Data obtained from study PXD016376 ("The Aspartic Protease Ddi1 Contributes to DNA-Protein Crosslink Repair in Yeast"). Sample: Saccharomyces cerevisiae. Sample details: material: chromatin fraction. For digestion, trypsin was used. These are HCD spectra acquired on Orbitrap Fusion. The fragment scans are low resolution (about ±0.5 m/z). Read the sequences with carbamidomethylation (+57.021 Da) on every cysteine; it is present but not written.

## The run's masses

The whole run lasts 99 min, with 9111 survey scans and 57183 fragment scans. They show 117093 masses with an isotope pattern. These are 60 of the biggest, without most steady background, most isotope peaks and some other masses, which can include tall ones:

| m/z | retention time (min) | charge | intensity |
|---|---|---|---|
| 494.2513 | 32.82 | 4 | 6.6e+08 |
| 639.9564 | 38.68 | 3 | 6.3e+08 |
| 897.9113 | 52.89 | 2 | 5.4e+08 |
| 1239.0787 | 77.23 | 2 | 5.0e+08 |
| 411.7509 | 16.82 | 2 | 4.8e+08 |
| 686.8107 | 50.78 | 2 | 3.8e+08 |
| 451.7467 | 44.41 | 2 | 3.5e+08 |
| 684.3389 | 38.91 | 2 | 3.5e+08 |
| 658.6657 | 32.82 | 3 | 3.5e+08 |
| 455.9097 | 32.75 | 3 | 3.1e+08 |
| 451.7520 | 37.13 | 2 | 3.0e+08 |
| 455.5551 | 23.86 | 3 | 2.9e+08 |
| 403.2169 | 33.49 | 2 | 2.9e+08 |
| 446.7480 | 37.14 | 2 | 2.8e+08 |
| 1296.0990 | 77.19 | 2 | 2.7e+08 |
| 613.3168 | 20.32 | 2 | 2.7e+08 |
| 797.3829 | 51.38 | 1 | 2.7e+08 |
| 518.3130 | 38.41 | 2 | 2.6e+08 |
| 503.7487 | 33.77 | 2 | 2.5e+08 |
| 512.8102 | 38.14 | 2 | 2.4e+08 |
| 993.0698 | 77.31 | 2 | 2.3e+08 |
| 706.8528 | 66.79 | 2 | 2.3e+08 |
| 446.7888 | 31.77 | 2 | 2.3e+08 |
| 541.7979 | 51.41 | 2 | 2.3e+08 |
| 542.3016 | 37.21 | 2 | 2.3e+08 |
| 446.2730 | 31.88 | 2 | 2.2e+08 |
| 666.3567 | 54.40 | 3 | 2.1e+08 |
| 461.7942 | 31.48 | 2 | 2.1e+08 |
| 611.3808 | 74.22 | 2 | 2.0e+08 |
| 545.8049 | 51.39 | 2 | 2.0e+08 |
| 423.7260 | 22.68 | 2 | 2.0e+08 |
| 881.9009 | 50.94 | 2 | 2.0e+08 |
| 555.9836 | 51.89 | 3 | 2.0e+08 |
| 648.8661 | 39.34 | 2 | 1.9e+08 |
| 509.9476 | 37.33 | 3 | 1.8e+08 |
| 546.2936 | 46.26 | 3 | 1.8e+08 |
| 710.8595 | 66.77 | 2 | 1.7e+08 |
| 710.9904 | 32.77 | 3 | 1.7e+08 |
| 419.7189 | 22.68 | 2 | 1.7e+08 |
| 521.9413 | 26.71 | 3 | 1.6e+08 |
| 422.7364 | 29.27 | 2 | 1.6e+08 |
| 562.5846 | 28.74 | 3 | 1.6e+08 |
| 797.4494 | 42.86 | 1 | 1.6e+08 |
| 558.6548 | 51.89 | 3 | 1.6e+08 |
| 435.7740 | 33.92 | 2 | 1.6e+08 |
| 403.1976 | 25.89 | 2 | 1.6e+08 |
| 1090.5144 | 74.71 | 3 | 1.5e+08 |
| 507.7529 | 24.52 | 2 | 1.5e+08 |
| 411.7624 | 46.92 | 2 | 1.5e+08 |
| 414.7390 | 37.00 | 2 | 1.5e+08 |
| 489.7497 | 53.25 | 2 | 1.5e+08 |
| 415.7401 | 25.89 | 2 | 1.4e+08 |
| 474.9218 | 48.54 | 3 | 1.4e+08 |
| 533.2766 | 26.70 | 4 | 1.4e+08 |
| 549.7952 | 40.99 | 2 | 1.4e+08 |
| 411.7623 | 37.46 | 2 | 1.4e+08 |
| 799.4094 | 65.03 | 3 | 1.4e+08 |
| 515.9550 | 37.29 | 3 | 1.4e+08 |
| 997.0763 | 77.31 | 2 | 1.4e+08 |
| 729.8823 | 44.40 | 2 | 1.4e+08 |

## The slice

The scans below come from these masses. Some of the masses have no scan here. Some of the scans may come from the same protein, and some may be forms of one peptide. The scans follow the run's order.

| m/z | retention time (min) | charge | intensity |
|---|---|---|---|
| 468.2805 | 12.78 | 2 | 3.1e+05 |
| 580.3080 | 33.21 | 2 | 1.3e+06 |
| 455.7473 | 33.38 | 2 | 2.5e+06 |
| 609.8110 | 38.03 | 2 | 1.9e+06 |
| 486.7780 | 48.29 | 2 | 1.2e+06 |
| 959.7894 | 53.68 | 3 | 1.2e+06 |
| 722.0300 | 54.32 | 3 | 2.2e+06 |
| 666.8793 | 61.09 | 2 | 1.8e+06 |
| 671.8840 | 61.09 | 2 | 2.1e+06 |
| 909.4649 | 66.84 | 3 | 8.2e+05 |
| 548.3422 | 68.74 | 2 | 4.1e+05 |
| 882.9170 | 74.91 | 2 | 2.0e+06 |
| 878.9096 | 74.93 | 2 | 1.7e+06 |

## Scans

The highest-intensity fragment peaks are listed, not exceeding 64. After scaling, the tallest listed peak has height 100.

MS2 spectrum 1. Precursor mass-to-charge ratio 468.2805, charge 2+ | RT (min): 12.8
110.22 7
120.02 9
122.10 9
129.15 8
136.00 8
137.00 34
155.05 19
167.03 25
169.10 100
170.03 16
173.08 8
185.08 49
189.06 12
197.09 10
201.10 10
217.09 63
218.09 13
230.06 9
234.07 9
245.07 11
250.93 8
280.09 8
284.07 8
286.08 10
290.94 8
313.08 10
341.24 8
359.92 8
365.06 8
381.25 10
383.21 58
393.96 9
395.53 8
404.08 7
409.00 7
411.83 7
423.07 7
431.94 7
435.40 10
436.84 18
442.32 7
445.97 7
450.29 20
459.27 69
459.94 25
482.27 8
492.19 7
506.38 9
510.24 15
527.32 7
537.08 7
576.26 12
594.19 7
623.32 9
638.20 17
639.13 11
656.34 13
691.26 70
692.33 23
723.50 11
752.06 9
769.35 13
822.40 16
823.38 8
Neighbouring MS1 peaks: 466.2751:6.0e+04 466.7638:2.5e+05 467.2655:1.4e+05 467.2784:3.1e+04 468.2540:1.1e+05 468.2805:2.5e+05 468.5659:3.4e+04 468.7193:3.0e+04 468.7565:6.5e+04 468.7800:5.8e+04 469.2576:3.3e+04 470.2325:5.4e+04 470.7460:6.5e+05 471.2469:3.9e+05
Match: R[+10.0083]LTEQLR[+10.0083]
Est. probability: 0.99
Other possibilities: none close
Peak annotations:
110.22 7 ?
120.02 9 ?
122.10 9 ?
129.15 8 ?
136.00 8 ?
137.00 34 ?
155.05 19 ?
167.03 25 y1-H2O
169.10 100 ?
170.03 16 ?
173.08 8 ?
185.08 49 y1
189.06 12 ?
197.09 10 ?
201.10 10 ?
217.09 63 ?
218.09 13 ?
230.06 9 ?
234.07 9 ?
245.07 11 ?
250.93 8 ?
280.09 8 b2
284.07 8 ?
286.08 10 ?
290.94 8 ?
313.08 10 ?
341.24 8 ?
359.92 8 ?
365.06 8 ?
381.25 10 b3
383.21 58 ?
393.96 9 ?
395.53 8 ?
404.08 7 ?
409.00 7 ?
411.83 7 ?
423.07 7 ?
431.94 7 ?
435.40 10 ?
436.84 18 ?
442.32 7 ?
445.97 7 ?
450.29 20 ?
459.27 69 precursor-H2O²⁺
459.94 25 ?
482.27 8 a4
492.19 7 b4-H2O
506.38 9 ?
510.24 15 b4
527.32 7 ?
537.08 7 ?
576.26 12 ?
594.19 7 ?
623.32 9 ?
638.20 17 ?
639.13 11 ?
656.34 13 y5
691.26 70 ?
692.33 23 ?
723.50 11 ?
752.06 9 ?
769.35 13 y6
822.40 16 ?
823.38 8 ?

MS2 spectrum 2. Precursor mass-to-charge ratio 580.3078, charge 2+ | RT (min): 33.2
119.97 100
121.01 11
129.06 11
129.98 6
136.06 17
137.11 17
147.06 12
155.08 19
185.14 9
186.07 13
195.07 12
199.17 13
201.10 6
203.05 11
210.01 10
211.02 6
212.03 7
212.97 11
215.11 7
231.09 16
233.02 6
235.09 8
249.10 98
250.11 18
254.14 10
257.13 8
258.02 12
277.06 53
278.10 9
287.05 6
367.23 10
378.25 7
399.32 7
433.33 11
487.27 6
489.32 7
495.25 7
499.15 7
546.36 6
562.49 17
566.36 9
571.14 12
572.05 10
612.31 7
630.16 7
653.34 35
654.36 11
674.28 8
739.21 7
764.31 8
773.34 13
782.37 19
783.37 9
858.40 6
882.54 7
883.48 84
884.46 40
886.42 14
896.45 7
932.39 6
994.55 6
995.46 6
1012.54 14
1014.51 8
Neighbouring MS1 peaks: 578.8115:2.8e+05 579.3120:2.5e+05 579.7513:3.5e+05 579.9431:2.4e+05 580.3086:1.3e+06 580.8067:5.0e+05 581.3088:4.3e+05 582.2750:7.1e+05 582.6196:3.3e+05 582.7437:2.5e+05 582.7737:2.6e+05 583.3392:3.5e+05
Match: FETESAQLVK[+8.0142]
Est. probability: 0.99
Other possibilities: none close
Peak annotations:
119.97 100 ?
121.01 11 ?
129.06 11 ?
129.98 6 ?
136.06 17 ?
137.11 17 y1-H2O
147.06 12 ?
155.08 19 y1
185.14 9 ?
186.07 13 ?
195.07 12 ?
199.17 13 ?
201.10 6 ?
203.05 11 ?
210.01 10 ?
211.02 6 ?
212.03 7 ?
212.97 11 ?
215.11 7 ?
231.09 16 ?
233.02 6 ?
235.09 8 ?
249.10 98 a2
250.11 18 ?
254.14 10 y2
257.13 8 ?
258.02 12 ?
277.06 53 b2
278.10 9 ?
287.05 6 ?
367.23 10 y3
378.25 7 b3
399.32 7 ?
433.33 11 y8-H2O²⁺
487.27 6 ?
489.32 7 ?
495.25 7 y4
499.15 7 ?
546.36 6 ?
562.49 17 ?
566.36 9 y5
571.14 12 precursor-H2O²⁺
572.05 10 ?
612.31 7 ?
630.16 7 ?
653.34 35 y6
654.36 11 y6 13C
674.28 8 ?
739.21 7 ?
764.31 8 y7-H2O
773.34 13 ?
782.37 19 y7
783.37 9 y7 13C
858.40 6 ?
882.54 7 ?
883.48 84 y8
884.46 40 y8 13C
886.42 14 ?
896.45 7 ?
932.39 6 ?
994.55 6 y9-H2O
995.46 6 ?
1012.54 14 y9
1014.51 8 ?

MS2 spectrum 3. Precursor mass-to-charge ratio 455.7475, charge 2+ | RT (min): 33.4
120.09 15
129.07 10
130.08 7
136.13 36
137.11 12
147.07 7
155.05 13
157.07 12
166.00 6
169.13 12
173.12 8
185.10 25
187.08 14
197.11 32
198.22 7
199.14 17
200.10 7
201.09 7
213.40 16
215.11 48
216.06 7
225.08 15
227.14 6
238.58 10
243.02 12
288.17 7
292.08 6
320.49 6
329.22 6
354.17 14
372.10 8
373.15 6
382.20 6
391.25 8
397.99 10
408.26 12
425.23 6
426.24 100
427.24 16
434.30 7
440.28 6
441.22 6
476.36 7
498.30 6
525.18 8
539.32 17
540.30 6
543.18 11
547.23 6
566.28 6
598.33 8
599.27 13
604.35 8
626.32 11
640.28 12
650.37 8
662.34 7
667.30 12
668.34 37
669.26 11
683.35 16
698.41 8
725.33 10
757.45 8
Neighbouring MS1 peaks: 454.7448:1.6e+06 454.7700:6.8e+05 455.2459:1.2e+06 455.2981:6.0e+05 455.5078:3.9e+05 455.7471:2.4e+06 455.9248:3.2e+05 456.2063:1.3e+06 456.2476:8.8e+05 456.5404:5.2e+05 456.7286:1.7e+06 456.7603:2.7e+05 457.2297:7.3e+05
Match: EIEIPSGR[+10.0083]
Est. probability: 0.99
Other possibilities: none close
Peak annotations:
120.09 15 ?
129.07 10 ?
130.08 7 ?
136.13 36 ?
137.11 12 ?
147.07 7 ?
155.05 13 ?
157.07 12 ?
166.00 6 ?
169.13 12 ?
173.12 8 ?
185.10 25 y1
187.08 14 ?
197.11 32 ?
198.22 7 ?
199.14 17 ?
200.10 7 ?
201.09 7 ?
213.40 16 ?
215.11 48 a2
216.06 7 ?
225.08 15 b2-H2O or y2-NH3
227.14 6 ?
238.58 10 ?
243.02 12 b2
288.17 7 ?
292.08 6 ?
320.49 6 ?
329.22 6 y3
354.17 14 b3-H2O
372.10 8 b3
373.15 6 ?
382.20 6 ?
391.25 8 y7²⁺
397.99 10 ?
408.26 12 ?
425.23 6 ?
426.24 100 y4
427.24 16 y4 13C
434.30 7 ?
440.28 6 ?
441.22 6 ?
476.36 7 ?
498.30 6 ?
525.18 8 ?
539.32 17 y5
540.30 6 y5 13C
543.18 11 ?
547.23 6 ?
566.28 6 ?
598.33 8 ?
599.27 13 ?
604.35 8 ?
626.32 11 ?
640.28 12 ?
650.37 8 y6-H2O
662.34 7 ?
667.30 12 ?
668.34 37 y6
669.26 11 ?
683.35 16 ?
698.41 8 ?
725.33 10 ?
757.45 8 ?

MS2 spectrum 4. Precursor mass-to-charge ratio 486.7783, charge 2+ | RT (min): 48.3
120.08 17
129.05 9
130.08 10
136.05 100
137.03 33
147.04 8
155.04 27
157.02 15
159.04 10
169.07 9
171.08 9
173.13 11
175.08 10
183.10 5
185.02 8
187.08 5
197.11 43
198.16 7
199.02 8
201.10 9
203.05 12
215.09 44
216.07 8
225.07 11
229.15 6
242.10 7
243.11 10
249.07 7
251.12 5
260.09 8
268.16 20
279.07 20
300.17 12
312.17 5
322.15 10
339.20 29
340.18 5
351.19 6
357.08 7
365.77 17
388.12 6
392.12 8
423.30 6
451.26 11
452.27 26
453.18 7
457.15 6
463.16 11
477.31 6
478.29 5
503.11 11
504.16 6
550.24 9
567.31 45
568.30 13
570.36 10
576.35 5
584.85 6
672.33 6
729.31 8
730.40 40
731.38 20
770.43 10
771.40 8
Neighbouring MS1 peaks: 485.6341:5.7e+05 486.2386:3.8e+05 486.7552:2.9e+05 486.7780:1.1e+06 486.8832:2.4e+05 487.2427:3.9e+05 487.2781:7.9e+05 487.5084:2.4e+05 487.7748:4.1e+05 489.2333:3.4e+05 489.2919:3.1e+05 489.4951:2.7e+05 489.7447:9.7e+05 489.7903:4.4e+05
Match: ELYDIALK[+8.0142]
Est. probability: 0.99
Other possibilities: none close
Peak annotations:
120.08 17 ?
129.05 9 ?
130.08 10 ?
136.05 100 Y immonium
137.03 33 ?
147.04 8 ?
155.04 27 y1
157.02 15 ?
159.04 10 ?
169.07 9 ?
171.08 9 ?
173.13 11 ?
175.08 10 ?
183.10 5 ?
185.02 8 ?
187.08 5 ?
197.11 43 ?
198.16 7 ?
199.02 8 ?
201.10 9 ?
203.05 12 ?
215.09 44 a2
216.07 8 ?
225.07 11 b2-H2O
229.15 6 ?
242.10 7 ?
243.11 10 b2
249.07 7 ?
251.12 5 y2-NH3
260.09 8 ?
268.16 20 y2
279.07 20 ?
300.17 12 ?
312.17 5 ?
322.15 10 y3-NH3
339.20 29 y3
340.18 5 ?
351.19 6 ?
357.08 7 ?
365.77 17 y6²⁺
388.12 6 b3-H2O
392.12 8 ?
423.30 6 ?
451.26 11 ?
452.27 26 y4
453.18 7 y4 13C
457.15 6 ?
463.16 11 ?
477.31 6 ?
478.29 5 ?
503.11 11 b4-H2O
504.16 6 ?
550.24 9 ?
567.31 45 y5
568.30 13 y5 13C
570.36 10 ?
576.35 5 ?
584.85 6 ?
672.33 6 ?
729.31 8 ?
730.40 40 y6
731.38 20 y6 13C
770.43 10 ?
771.40 8 ?

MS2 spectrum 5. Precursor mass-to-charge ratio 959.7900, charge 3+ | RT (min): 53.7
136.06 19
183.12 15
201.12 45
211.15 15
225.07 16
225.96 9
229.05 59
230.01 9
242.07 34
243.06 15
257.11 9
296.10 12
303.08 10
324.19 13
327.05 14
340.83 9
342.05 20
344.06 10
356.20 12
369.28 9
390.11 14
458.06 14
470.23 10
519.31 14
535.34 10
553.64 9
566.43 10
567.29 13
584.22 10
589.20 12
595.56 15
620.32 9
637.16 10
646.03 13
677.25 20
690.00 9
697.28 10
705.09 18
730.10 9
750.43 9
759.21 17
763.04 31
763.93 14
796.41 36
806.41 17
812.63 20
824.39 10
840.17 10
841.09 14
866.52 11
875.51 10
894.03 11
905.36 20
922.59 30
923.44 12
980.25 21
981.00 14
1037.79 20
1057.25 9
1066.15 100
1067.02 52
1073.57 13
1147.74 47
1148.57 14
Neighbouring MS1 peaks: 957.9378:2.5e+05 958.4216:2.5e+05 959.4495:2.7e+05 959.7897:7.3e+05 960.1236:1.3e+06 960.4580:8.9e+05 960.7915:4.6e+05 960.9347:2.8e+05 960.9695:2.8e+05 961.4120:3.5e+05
Match: EVIQNYGDDGYVFSTGGGIVESAESRK
Est. probability: 0.99
Other possibilities: none close
Peak annotations:
136.06 19 Y immonium
183.12 15 ?
201.12 45 a2
211.15 15 ?
225.07 16 ?
225.96 9 ?
229.05 59 b2
230.01 9 ?
242.07 34 ?
243.06 15 ?
257.11 9 ?
296.10 12 ?
303.08 10 y2
324.19 13 ?
327.05 14 ?
340.83 9 ?
342.05 20 b3
344.06 10 ?
356.20 12 ?
369.28 9 ?
390.11 14 y3
458.06 14 ?
470.23 10 b4
519.31 14 y4
535.34 10 ?
553.64 9 ?
566.43 10 ?
567.29 13 ?
584.22 10 b5
589.20 12 ?
595.56 15 ?
620.32 9 ?
637.16 10 ?
646.03 13 y13²⁺
677.25 20 y6
690.00 9 ?
697.28 10 ?
705.09 18 ?
730.10 9 ?
750.43 9 ?
759.21 17 ?
763.04 31 y15²⁺
763.93 14 ?
796.41 36 ?
806.41 17 y7
812.63 20 y16²⁺
824.39 10 ?
840.17 10 ?
841.09 14 ?
866.52 11 ?
875.51 10 ?
894.03 11 y17²⁺
905.36 20 y8
922.59 30 y18²⁺
923.44 12 ?
980.25 21 ?
981.00 14 ?
1037.79 20 ?
1057.25 9 ?
1066.15 100 y21²⁺
1067.02 52 ?
1073.57 13 ?
1147.74 47 y22²⁺
1148.57 14 ?

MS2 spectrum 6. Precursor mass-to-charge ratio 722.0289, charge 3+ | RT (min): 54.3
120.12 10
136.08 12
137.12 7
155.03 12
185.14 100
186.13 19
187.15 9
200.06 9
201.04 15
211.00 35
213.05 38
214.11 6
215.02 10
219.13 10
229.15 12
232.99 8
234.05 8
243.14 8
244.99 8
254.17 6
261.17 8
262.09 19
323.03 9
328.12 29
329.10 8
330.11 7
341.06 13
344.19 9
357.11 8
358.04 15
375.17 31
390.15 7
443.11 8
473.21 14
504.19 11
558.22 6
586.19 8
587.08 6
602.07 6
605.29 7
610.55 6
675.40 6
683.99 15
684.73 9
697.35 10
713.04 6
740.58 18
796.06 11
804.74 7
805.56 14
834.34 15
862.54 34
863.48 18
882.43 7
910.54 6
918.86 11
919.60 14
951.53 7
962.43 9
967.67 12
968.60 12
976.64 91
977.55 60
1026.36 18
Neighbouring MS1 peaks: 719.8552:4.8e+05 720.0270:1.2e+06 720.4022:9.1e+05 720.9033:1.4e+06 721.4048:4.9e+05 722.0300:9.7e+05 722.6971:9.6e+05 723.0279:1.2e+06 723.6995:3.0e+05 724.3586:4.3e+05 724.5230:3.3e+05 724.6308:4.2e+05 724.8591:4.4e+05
Match: LVDLDELFEQQHNNQSVK[+8.0142]
Est. probability: 0.99
Other possibilities: none close
Peak annotations:
120.12 10 F immonium
136.08 12 ?
137.12 7 ?
155.03 12 y1
185.14 100 a2
186.13 19 ?
187.15 9 ?
200.06 9 ?
201.04 15 ?
211.00 35 ?
213.05 38 b2
214.11 6 ?
215.02 10 ?
219.13 10 ?
229.15 12 ?
232.99 8 ?
234.05 8 ?
243.14 8 ?
244.99 8 ?
254.17 6 y2
261.17 8 ?
262.09 19 ?
323.03 9 ?
328.12 29 b3
329.10 8 ?
330.11 7 ?
341.06 13 y3
344.19 9 ?
357.11 8 ?
358.04 15 ?
375.17 31 ?
390.15 7 ?
443.11 8 ?
473.21 14 ?
504.19 11 ?
558.22 6 ?
586.19 8 ?
587.08 6 ?
602.07 6 ?
605.29 7 ?
610.55 6 y10²⁺
675.40 6 ?
683.99 15 y11²⁺
684.73 9 ?
697.35 10 y6
713.04 6 ?
740.58 18 y12²⁺
796.06 11 ?
804.74 7 y13²⁺
805.56 14 ?
834.34 15 y7
862.54 34 y14²⁺
863.48 18 ?
882.43 7 ?
910.54 6 ?
918.86 11 y15²⁺
919.60 14 ?
951.53 7 ?
962.43 9 y8
967.67 12 ?
968.60 12 ?
976.64 91 y16²⁺
977.55 60 ?
1026.36 18 y17²⁺

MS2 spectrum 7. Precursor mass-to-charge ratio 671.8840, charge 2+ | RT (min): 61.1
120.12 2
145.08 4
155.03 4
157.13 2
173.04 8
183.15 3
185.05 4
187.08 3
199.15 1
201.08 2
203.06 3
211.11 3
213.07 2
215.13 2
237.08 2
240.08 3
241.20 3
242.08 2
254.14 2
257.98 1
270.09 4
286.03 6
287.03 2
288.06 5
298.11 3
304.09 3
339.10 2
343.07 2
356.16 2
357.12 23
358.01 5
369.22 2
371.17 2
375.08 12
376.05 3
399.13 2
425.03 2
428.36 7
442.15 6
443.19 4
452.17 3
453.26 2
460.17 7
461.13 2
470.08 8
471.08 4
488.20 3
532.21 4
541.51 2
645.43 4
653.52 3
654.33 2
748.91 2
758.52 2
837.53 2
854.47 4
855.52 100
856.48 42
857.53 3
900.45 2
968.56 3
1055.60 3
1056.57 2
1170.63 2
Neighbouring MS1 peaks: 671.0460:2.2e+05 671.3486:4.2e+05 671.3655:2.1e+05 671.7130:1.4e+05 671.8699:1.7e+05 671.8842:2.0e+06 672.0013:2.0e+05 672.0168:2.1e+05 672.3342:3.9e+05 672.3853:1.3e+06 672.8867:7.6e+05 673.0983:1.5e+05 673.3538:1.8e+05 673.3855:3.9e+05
Match: ATDSIPIIFTVR[+10.0083]
Est. probability: 0.99
Other possibilities: none close
Peak annotations:
120.12 2 F immonium
145.08 4 a2
155.03 4 b2-H2O
157.13 2 ?
173.04 8 b2
183.15 3 ?
185.05 4 y1
187.08 3 ?
199.15 1 ?
201.08 2 ?
203.06 3 ?
211.11 3 ?
213.07 2 ?
215.13 2 ?
237.08 2 ?
240.08 3 ?
241.20 3 ?
242.08 2 ?
254.14 2 ?
257.98 1 ?
270.09 4 b3-H2O
286.03 6 ?
287.03 2 ?
288.06 5 b3
298.11 3 ?
304.09 3 ?
339.10 2 ?
343.07 2 ?
356.16 2 ?
357.12 23 b4-H2O
358.01 5 b4-H2O 13C
369.22 2 ?
371.17 2 ?
375.08 12 b4
376.05 3 b4 13C
399.13 2 ?
425.03 2 ?
428.36 7 y7²⁺
442.15 6 ?
443.19 4 ?
452.17 3 ?
453.26 2 ?
460.17 7 a5
461.13 2 ?
470.08 8 b5-H2O
471.08 4 ?
488.20 3 b5
532.21 4 y4
541.51 2 ?
645.43 4 y5
653.52 3 ?
654.33 2 ?
748.91 2 ?
758.52 2 y6
837.53 2 y7-H2O
854.47 4 ?
855.52 100 y7
856.48 42 y7 13C
857.53 3 ?
900.45 2 ?
968.56 3 y8
1055.60 3 y9
1056.57 2 y9 13C
1170.63 2 ?

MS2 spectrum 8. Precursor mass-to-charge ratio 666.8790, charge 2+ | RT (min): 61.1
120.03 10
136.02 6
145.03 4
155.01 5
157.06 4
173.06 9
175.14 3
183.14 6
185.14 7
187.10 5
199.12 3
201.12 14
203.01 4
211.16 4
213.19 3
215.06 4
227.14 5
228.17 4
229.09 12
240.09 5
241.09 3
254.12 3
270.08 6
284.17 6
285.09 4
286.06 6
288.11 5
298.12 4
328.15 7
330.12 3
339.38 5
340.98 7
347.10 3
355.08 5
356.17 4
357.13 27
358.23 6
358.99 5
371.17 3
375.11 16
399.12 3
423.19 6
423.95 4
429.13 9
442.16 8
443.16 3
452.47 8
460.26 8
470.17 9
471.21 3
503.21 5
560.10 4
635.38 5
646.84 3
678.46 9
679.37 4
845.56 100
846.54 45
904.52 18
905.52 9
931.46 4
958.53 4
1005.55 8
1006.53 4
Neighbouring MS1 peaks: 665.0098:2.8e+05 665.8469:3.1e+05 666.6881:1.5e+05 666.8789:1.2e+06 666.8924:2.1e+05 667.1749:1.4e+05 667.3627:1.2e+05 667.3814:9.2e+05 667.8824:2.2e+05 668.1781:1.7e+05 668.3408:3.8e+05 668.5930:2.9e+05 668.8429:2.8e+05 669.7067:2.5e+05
Against scan 7, the neutral mass is about 10.01 Da lighter. Recurring here: scan 7's b2 and b3. Moved by the same mass: that scan's y1 to 175.14, y5 to 635.38, y7 to 845.56.
Match: ATDSIPIIFTVR
Est. probability: 0.98
Other possibilities: none close
Peak annotations:
120.03 10 F immonium
136.02 6 ?
145.03 4 a2
155.01 5 b2-H2O
157.06 4 y1-H2O
173.06 9 b2
175.14 3 y1
183.14 6 ?
185.14 7 ?
187.10 5 ?
199.12 3 ?
201.12 14 ?
203.01 4 ?
211.16 4 ?
213.19 3 ?
215.06 4 ?
227.14 5 ?
228.17 4 ?
229.09 12 ?
240.09 5 ?
241.09 3 ?
254.12 3 ?
270.08 6 b3-H2O
284.17 6 ?
285.09 4 ?
286.06 6 ?
288.11 5 b3
298.12 4 ?
328.15 7 ?
330.12 3 ?
339.38 5 ?
340.98 7 ?
347.10 3 a4
355.08 5 ?
356.17 4 ?
357.13 27 b4-H2O
358.23 6 ?
358.99 5 ?
371.17 3 ?
375.11 16 b4 or y3
399.12 3 ?
423.19 6 ?
423.95 4 ?
429.13 9 ?
442.16 8 ?
443.16 3 ?
452.47 8 ?
460.26 8 a5
470.17 9 b5-H2O
471.21 3 b5-H2O 13C
503.21 5 ?
560.10 4 ?
635.38 5 y5
646.84 3 ?
678.46 9 ?
679.37 4 ?
845.56 100 y7
846.54 45 y7 13C
904.52 18 ?
905.52 9 ?
931.46 4 ?
958.53 4 ?
1005.55 8 ?
1006.53 4 ?

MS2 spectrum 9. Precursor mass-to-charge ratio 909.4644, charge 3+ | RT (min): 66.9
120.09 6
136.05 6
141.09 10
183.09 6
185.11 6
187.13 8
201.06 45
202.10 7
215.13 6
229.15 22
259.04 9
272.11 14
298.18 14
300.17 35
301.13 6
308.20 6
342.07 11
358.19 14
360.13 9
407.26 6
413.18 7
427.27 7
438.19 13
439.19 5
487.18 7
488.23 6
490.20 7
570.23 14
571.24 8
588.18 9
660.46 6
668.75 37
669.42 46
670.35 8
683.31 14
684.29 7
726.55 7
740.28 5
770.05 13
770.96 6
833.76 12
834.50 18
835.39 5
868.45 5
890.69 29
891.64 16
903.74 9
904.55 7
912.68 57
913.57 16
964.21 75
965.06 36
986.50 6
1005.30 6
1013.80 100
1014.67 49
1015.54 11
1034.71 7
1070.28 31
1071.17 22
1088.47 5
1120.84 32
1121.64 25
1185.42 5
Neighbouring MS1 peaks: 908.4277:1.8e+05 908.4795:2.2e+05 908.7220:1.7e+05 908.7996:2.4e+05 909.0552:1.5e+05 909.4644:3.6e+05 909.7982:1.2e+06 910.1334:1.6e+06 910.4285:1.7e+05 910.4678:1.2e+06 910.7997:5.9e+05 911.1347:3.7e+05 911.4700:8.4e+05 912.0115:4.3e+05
Match: DIEETIVFLQSDPSR[+10.0083]PAYVEEIR[+10.0083]
Est. probability: 0.99
Other possibilities: none close
Peak annotations:
120.09 6 F immonium
136.05 6 Y immonium
141.09 10 ?
183.09 6 ?
185.11 6 y1
187.13 8 ?
201.06 45 a2
202.10 7 ?
215.13 6 ?
229.15 22 b2
259.04 9 ?
272.11 14 ?
298.18 14 y2
300.17 35 ?
301.13 6 ?
308.20 6 ?
342.07 11 ?
358.19 14 b3
360.13 9 ?
407.26 6 ?
413.18 7 ?
427.27 7 y3
438.19 13 ?
439.19 5 ?
487.18 7 b4
488.23 6 ?
490.20 7 ?
570.23 14 b5-H2O
571.24 8 ?
588.18 9 b5
660.46 6 ?
668.75 37 y11²⁺
669.42 46 ?
670.35 8 ?
683.31 14 b6-H2O
684.29 7 b6-H2O 13C
726.55 7 y12²⁺
740.28 5 ?
770.05 13 y13²⁺
770.96 6 ?
833.76 12 y21³⁺ or y14²⁺
834.50 18 ?
835.39 5 ?
868.45 5 ?
890.69 29 y15²⁺
891.64 16 ?
903.74 9 precursor-H2O³⁺
904.55 7 ?
912.68 57 ?
913.57 16 ?
964.21 75 y16²⁺
965.06 36 ?
986.50 6 y8
1005.30 6 ?
1013.80 100 y17²⁺
1014.67 49 ?
1015.54 11 ?
1034.71 7 ?
1070.28 31 y18²⁺
1071.17 22 ?
1088.47 5 ?
1120.84 32 y19²⁺
1121.64 25 ?
1185.42 5 y20²⁺

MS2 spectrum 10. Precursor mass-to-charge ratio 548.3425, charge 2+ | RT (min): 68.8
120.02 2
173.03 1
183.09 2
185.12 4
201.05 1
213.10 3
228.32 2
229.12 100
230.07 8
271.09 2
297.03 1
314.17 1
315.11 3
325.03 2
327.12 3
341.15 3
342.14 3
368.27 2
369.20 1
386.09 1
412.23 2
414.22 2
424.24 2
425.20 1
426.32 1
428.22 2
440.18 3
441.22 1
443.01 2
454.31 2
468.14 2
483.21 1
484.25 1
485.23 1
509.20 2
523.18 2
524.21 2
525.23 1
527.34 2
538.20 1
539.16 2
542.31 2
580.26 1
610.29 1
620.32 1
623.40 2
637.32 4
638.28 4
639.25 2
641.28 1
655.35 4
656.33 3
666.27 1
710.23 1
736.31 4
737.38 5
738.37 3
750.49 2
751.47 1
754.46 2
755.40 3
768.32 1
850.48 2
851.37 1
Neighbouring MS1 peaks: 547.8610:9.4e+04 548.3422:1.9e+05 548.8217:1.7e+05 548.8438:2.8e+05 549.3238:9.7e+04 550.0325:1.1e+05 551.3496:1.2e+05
Match: VIGAVNTVIPL
Est. probability: 0.99
Other possibilities: none close
Peak annotations:
120.02 2 ?
173.03 1 ?
183.09 2 ?
185.12 4 a2
201.05 1 ?
213.10 3 b2
228.32 2 ?
229.12 100 y2
230.07 8 ?
271.09 2 ?
297.03 1 ?
314.17 1 ?
315.11 3 ?
325.03 2 ?
327.12 3 ?
341.15 3 b4
342.14 3 y3
368.27 2 ?
369.20 1 ?
386.09 1 ?
412.23 2 ?
414.22 2 ?
424.24 2 ?
425.20 1 ?
426.32 1 ?
428.22 2 ?
440.18 3 b5
441.22 1 ?
443.01 2 ?
454.31 2 ?
468.14 2 ?
483.21 1 ?
484.25 1 ?
485.23 1 ?
509.20 2 ?
523.18 2 ?
524.21 2 y5-H2O
525.23 1 ?
527.34 2 ?
538.20 1 ?
539.16 2 ?
542.31 2 y5
580.26 1 ?
610.29 1 ?
620.32 1 ?
623.40 2 ?
637.32 4 b7-H2O
638.28 4 ?
639.25 2 ?
641.28 1 ?
655.35 4 b7
656.33 3 ?
666.27 1 ?
710.23 1 ?
736.31 4 b8-H2O
737.38 5 ?
738.37 3 ?
750.49 2 ?
751.47 1 ?
754.46 2 b8
755.40 3 y7
768.32 1 ?
850.48 2 ?
851.37 1 ?

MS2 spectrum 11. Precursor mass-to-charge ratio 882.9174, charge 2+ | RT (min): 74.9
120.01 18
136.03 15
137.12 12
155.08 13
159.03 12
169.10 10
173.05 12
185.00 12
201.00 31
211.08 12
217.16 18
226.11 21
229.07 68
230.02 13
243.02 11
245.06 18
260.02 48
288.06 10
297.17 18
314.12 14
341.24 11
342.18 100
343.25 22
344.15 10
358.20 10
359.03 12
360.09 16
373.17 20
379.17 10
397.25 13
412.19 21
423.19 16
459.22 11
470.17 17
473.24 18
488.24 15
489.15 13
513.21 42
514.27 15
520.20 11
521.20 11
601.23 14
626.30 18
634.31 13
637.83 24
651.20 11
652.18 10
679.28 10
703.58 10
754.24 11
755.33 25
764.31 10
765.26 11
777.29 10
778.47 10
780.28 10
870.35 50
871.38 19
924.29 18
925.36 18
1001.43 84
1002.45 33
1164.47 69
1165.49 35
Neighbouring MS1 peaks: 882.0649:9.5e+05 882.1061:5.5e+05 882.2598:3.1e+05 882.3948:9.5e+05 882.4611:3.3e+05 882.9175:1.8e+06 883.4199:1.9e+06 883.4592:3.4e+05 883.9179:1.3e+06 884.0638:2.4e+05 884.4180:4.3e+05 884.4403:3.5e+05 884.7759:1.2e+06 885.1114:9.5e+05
Match: LDIMQYMDELTDAAK[+8.0142]
Est. probability: 0.99
Other possibilities: none close
Peak annotations:
120.01 18 ?
136.03 15 Y immonium
137.12 12 ?
155.08 13 y1
159.03 12 ?
169.10 10 ?
173.05 12 ?
185.00 12 ?
201.00 31 a2
211.08 12 b2-H2O
217.16 18 ?
226.11 21 y2
229.07 68 b2
230.02 13 ?
243.02 11 ?
245.06 18 ?
260.02 48 ?
288.06 10 ?
297.17 18 y3
314.12 14 a3
341.24 11 ?
342.18 100 b3
343.25 22 ?
344.15 10 ?
358.20 10 ?
359.03 12 ?
360.09 16 ?
373.17 20 ?
379.17 10 ?
397.25 13 ?
412.19 21 y4
423.19 16 ?
459.22 11 ?
470.17 17 ?
473.24 18 b4
488.24 15 ?
489.15 13 ?
513.21 42 y5
514.27 15 y5 13C
520.20 11 ?
521.20 11 ?
601.23 14 b5
626.30 18 y6
634.31 13 ?
637.83 24 ?
651.20 11 ?
652.18 10 ?
679.28 10 ?
703.58 10 ?
754.24 11 ?
755.33 25 y7
764.31 10 b6
765.26 11 ?
777.29 10 ?
778.47 10 ?
780.28 10 ?
870.35 50 y8
871.38 19 y8 13C
924.29 18 ?
925.36 18 ?
1001.43 84 y9
1002.45 33 y9 13C
1164.47 69 y10
1165.49 35 y10 13C

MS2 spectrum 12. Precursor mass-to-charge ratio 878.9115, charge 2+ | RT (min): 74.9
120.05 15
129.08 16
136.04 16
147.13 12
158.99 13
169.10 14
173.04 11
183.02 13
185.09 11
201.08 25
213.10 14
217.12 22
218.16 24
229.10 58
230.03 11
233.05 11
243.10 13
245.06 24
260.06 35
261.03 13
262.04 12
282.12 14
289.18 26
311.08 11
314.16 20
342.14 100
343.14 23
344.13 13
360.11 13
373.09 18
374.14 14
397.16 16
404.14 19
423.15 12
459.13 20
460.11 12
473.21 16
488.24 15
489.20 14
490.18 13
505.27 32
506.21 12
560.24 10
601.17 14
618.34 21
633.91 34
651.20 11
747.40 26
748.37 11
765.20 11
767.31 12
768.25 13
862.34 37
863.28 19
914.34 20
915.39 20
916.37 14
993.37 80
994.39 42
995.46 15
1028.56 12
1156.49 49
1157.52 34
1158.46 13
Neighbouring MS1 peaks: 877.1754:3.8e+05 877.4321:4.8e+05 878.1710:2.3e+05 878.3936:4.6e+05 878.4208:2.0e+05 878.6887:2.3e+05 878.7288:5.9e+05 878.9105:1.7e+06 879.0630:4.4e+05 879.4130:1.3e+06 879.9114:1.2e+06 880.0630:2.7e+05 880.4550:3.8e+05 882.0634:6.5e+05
Compared with scan 11, this peptide measures about 8.01 Da lighter. The peaks in common include that scan's b2, b3 and b4. Moved by the same mass: that scan's y1 to 147.13, y2 to 218.16, y3 to 289.18, y4 to 404.14, y5 to 505.27.
Match: LDIMQYMDELTDAAK
Est. probability: 0.99
Other possibilities: none close
Peak annotations:
120.05 15 ?
129.08 16 y1-H2O
136.04 16 Y immonium
147.13 12 y1
158.99 13 ?
169.10 14 ?
173.04 11 ?
183.02 13 ?
185.09 11 ?
201.08 25 a2 or y2-NH3
213.10 14 ?
217.12 22 ?
218.16 24 y2
229.10 58 b2
230.03 11 ?
233.05 11 ?
243.10 13 ?
245.06 24 ?
260.06 35 ?
261.03 13 ?
262.04 12 ?
282.12 14 ?
289.18 26 y3
311.08 11 ?
314.16 20 a3
342.14 100 b3
343.14 23 ?
344.13 13 ?
360.11 13 ?
373.09 18 ?
374.14 14 ?
397.16 16 ?
404.14 19 y4
423.15 12 ?
459.13 20 ?
460.11 12 ?
473.21 16 b4
488.24 15 y5-NH3 or y9-H2O²⁺
489.20 14 ?
490.18 13 ?
505.27 32 y5
506.21 12 y5 13C
560.24 10 ?
601.17 14 ?
618.34 21 y6
633.91 34 y11-H2O²⁺
651.20 11 ?
747.40 26 y7
748.37 11 y7 13C
765.20 11 ?
767.31 12 ?
768.25 13 ?
862.34 37 y8
863.28 19 y8 13C
914.34 20 ?
915.39 20 ?
916.37 14 ?
993.37 80 y9
994.39 42 y9 13C
995.46 15 ?
1028.56 12 ?
1156.49 49 y10
1157.52 34 y10 13C
1158.46 13 ?

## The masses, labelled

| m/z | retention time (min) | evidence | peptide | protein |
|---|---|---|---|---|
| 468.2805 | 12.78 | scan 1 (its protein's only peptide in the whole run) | R[+10.0083]LTEQLR[+10.0083] | SEC2 (rests on one peptide) |
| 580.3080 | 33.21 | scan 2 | FETESAQLVK[+8.0142] | ARO1 |
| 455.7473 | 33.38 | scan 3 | EIEIPSGR[+10.0083] | ARO1 |
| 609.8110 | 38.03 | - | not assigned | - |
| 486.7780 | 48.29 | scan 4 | ELYDIALK[+8.0142] | ARO1 |
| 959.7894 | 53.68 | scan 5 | EVIQNYGDDGYVFSTGGGIVESAESRK | ARO1 |
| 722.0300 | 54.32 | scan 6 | LVDLDELFEQQHNNQSVK[+8.0142] | ARO1 |
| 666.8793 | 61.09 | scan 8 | ATDSIPIIFTVR | ARO1 |
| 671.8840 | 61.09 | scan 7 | ATDSIPIIFTVR[+10.0083] | ARO1 |
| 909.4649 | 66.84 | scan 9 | DIEETIVFLQSDPSR[+10.0083]PAYVEEIR[+10.0083] | ARO1 |
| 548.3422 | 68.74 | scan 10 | VIGAVNTVIPL | ARO1 |
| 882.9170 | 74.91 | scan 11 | LDIMQYMDELTDAAK[+8.0142] | ARO1 |
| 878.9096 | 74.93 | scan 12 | LDIMQYMDELTDAAK | ARO1 |

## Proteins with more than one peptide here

- Scans 2, 3, 4, 5, 6, 7, 8, 9, 10, 11 and 12: 9 peptides of Pentafunctional AROM polypeptide (ARO1, P08566). These scans cover residues 916-933, 954-980, 998-1020, 1068-1075, 1128-1139, 1157-1164, 1341-1350 and 1371-1396 of its 1588 residues.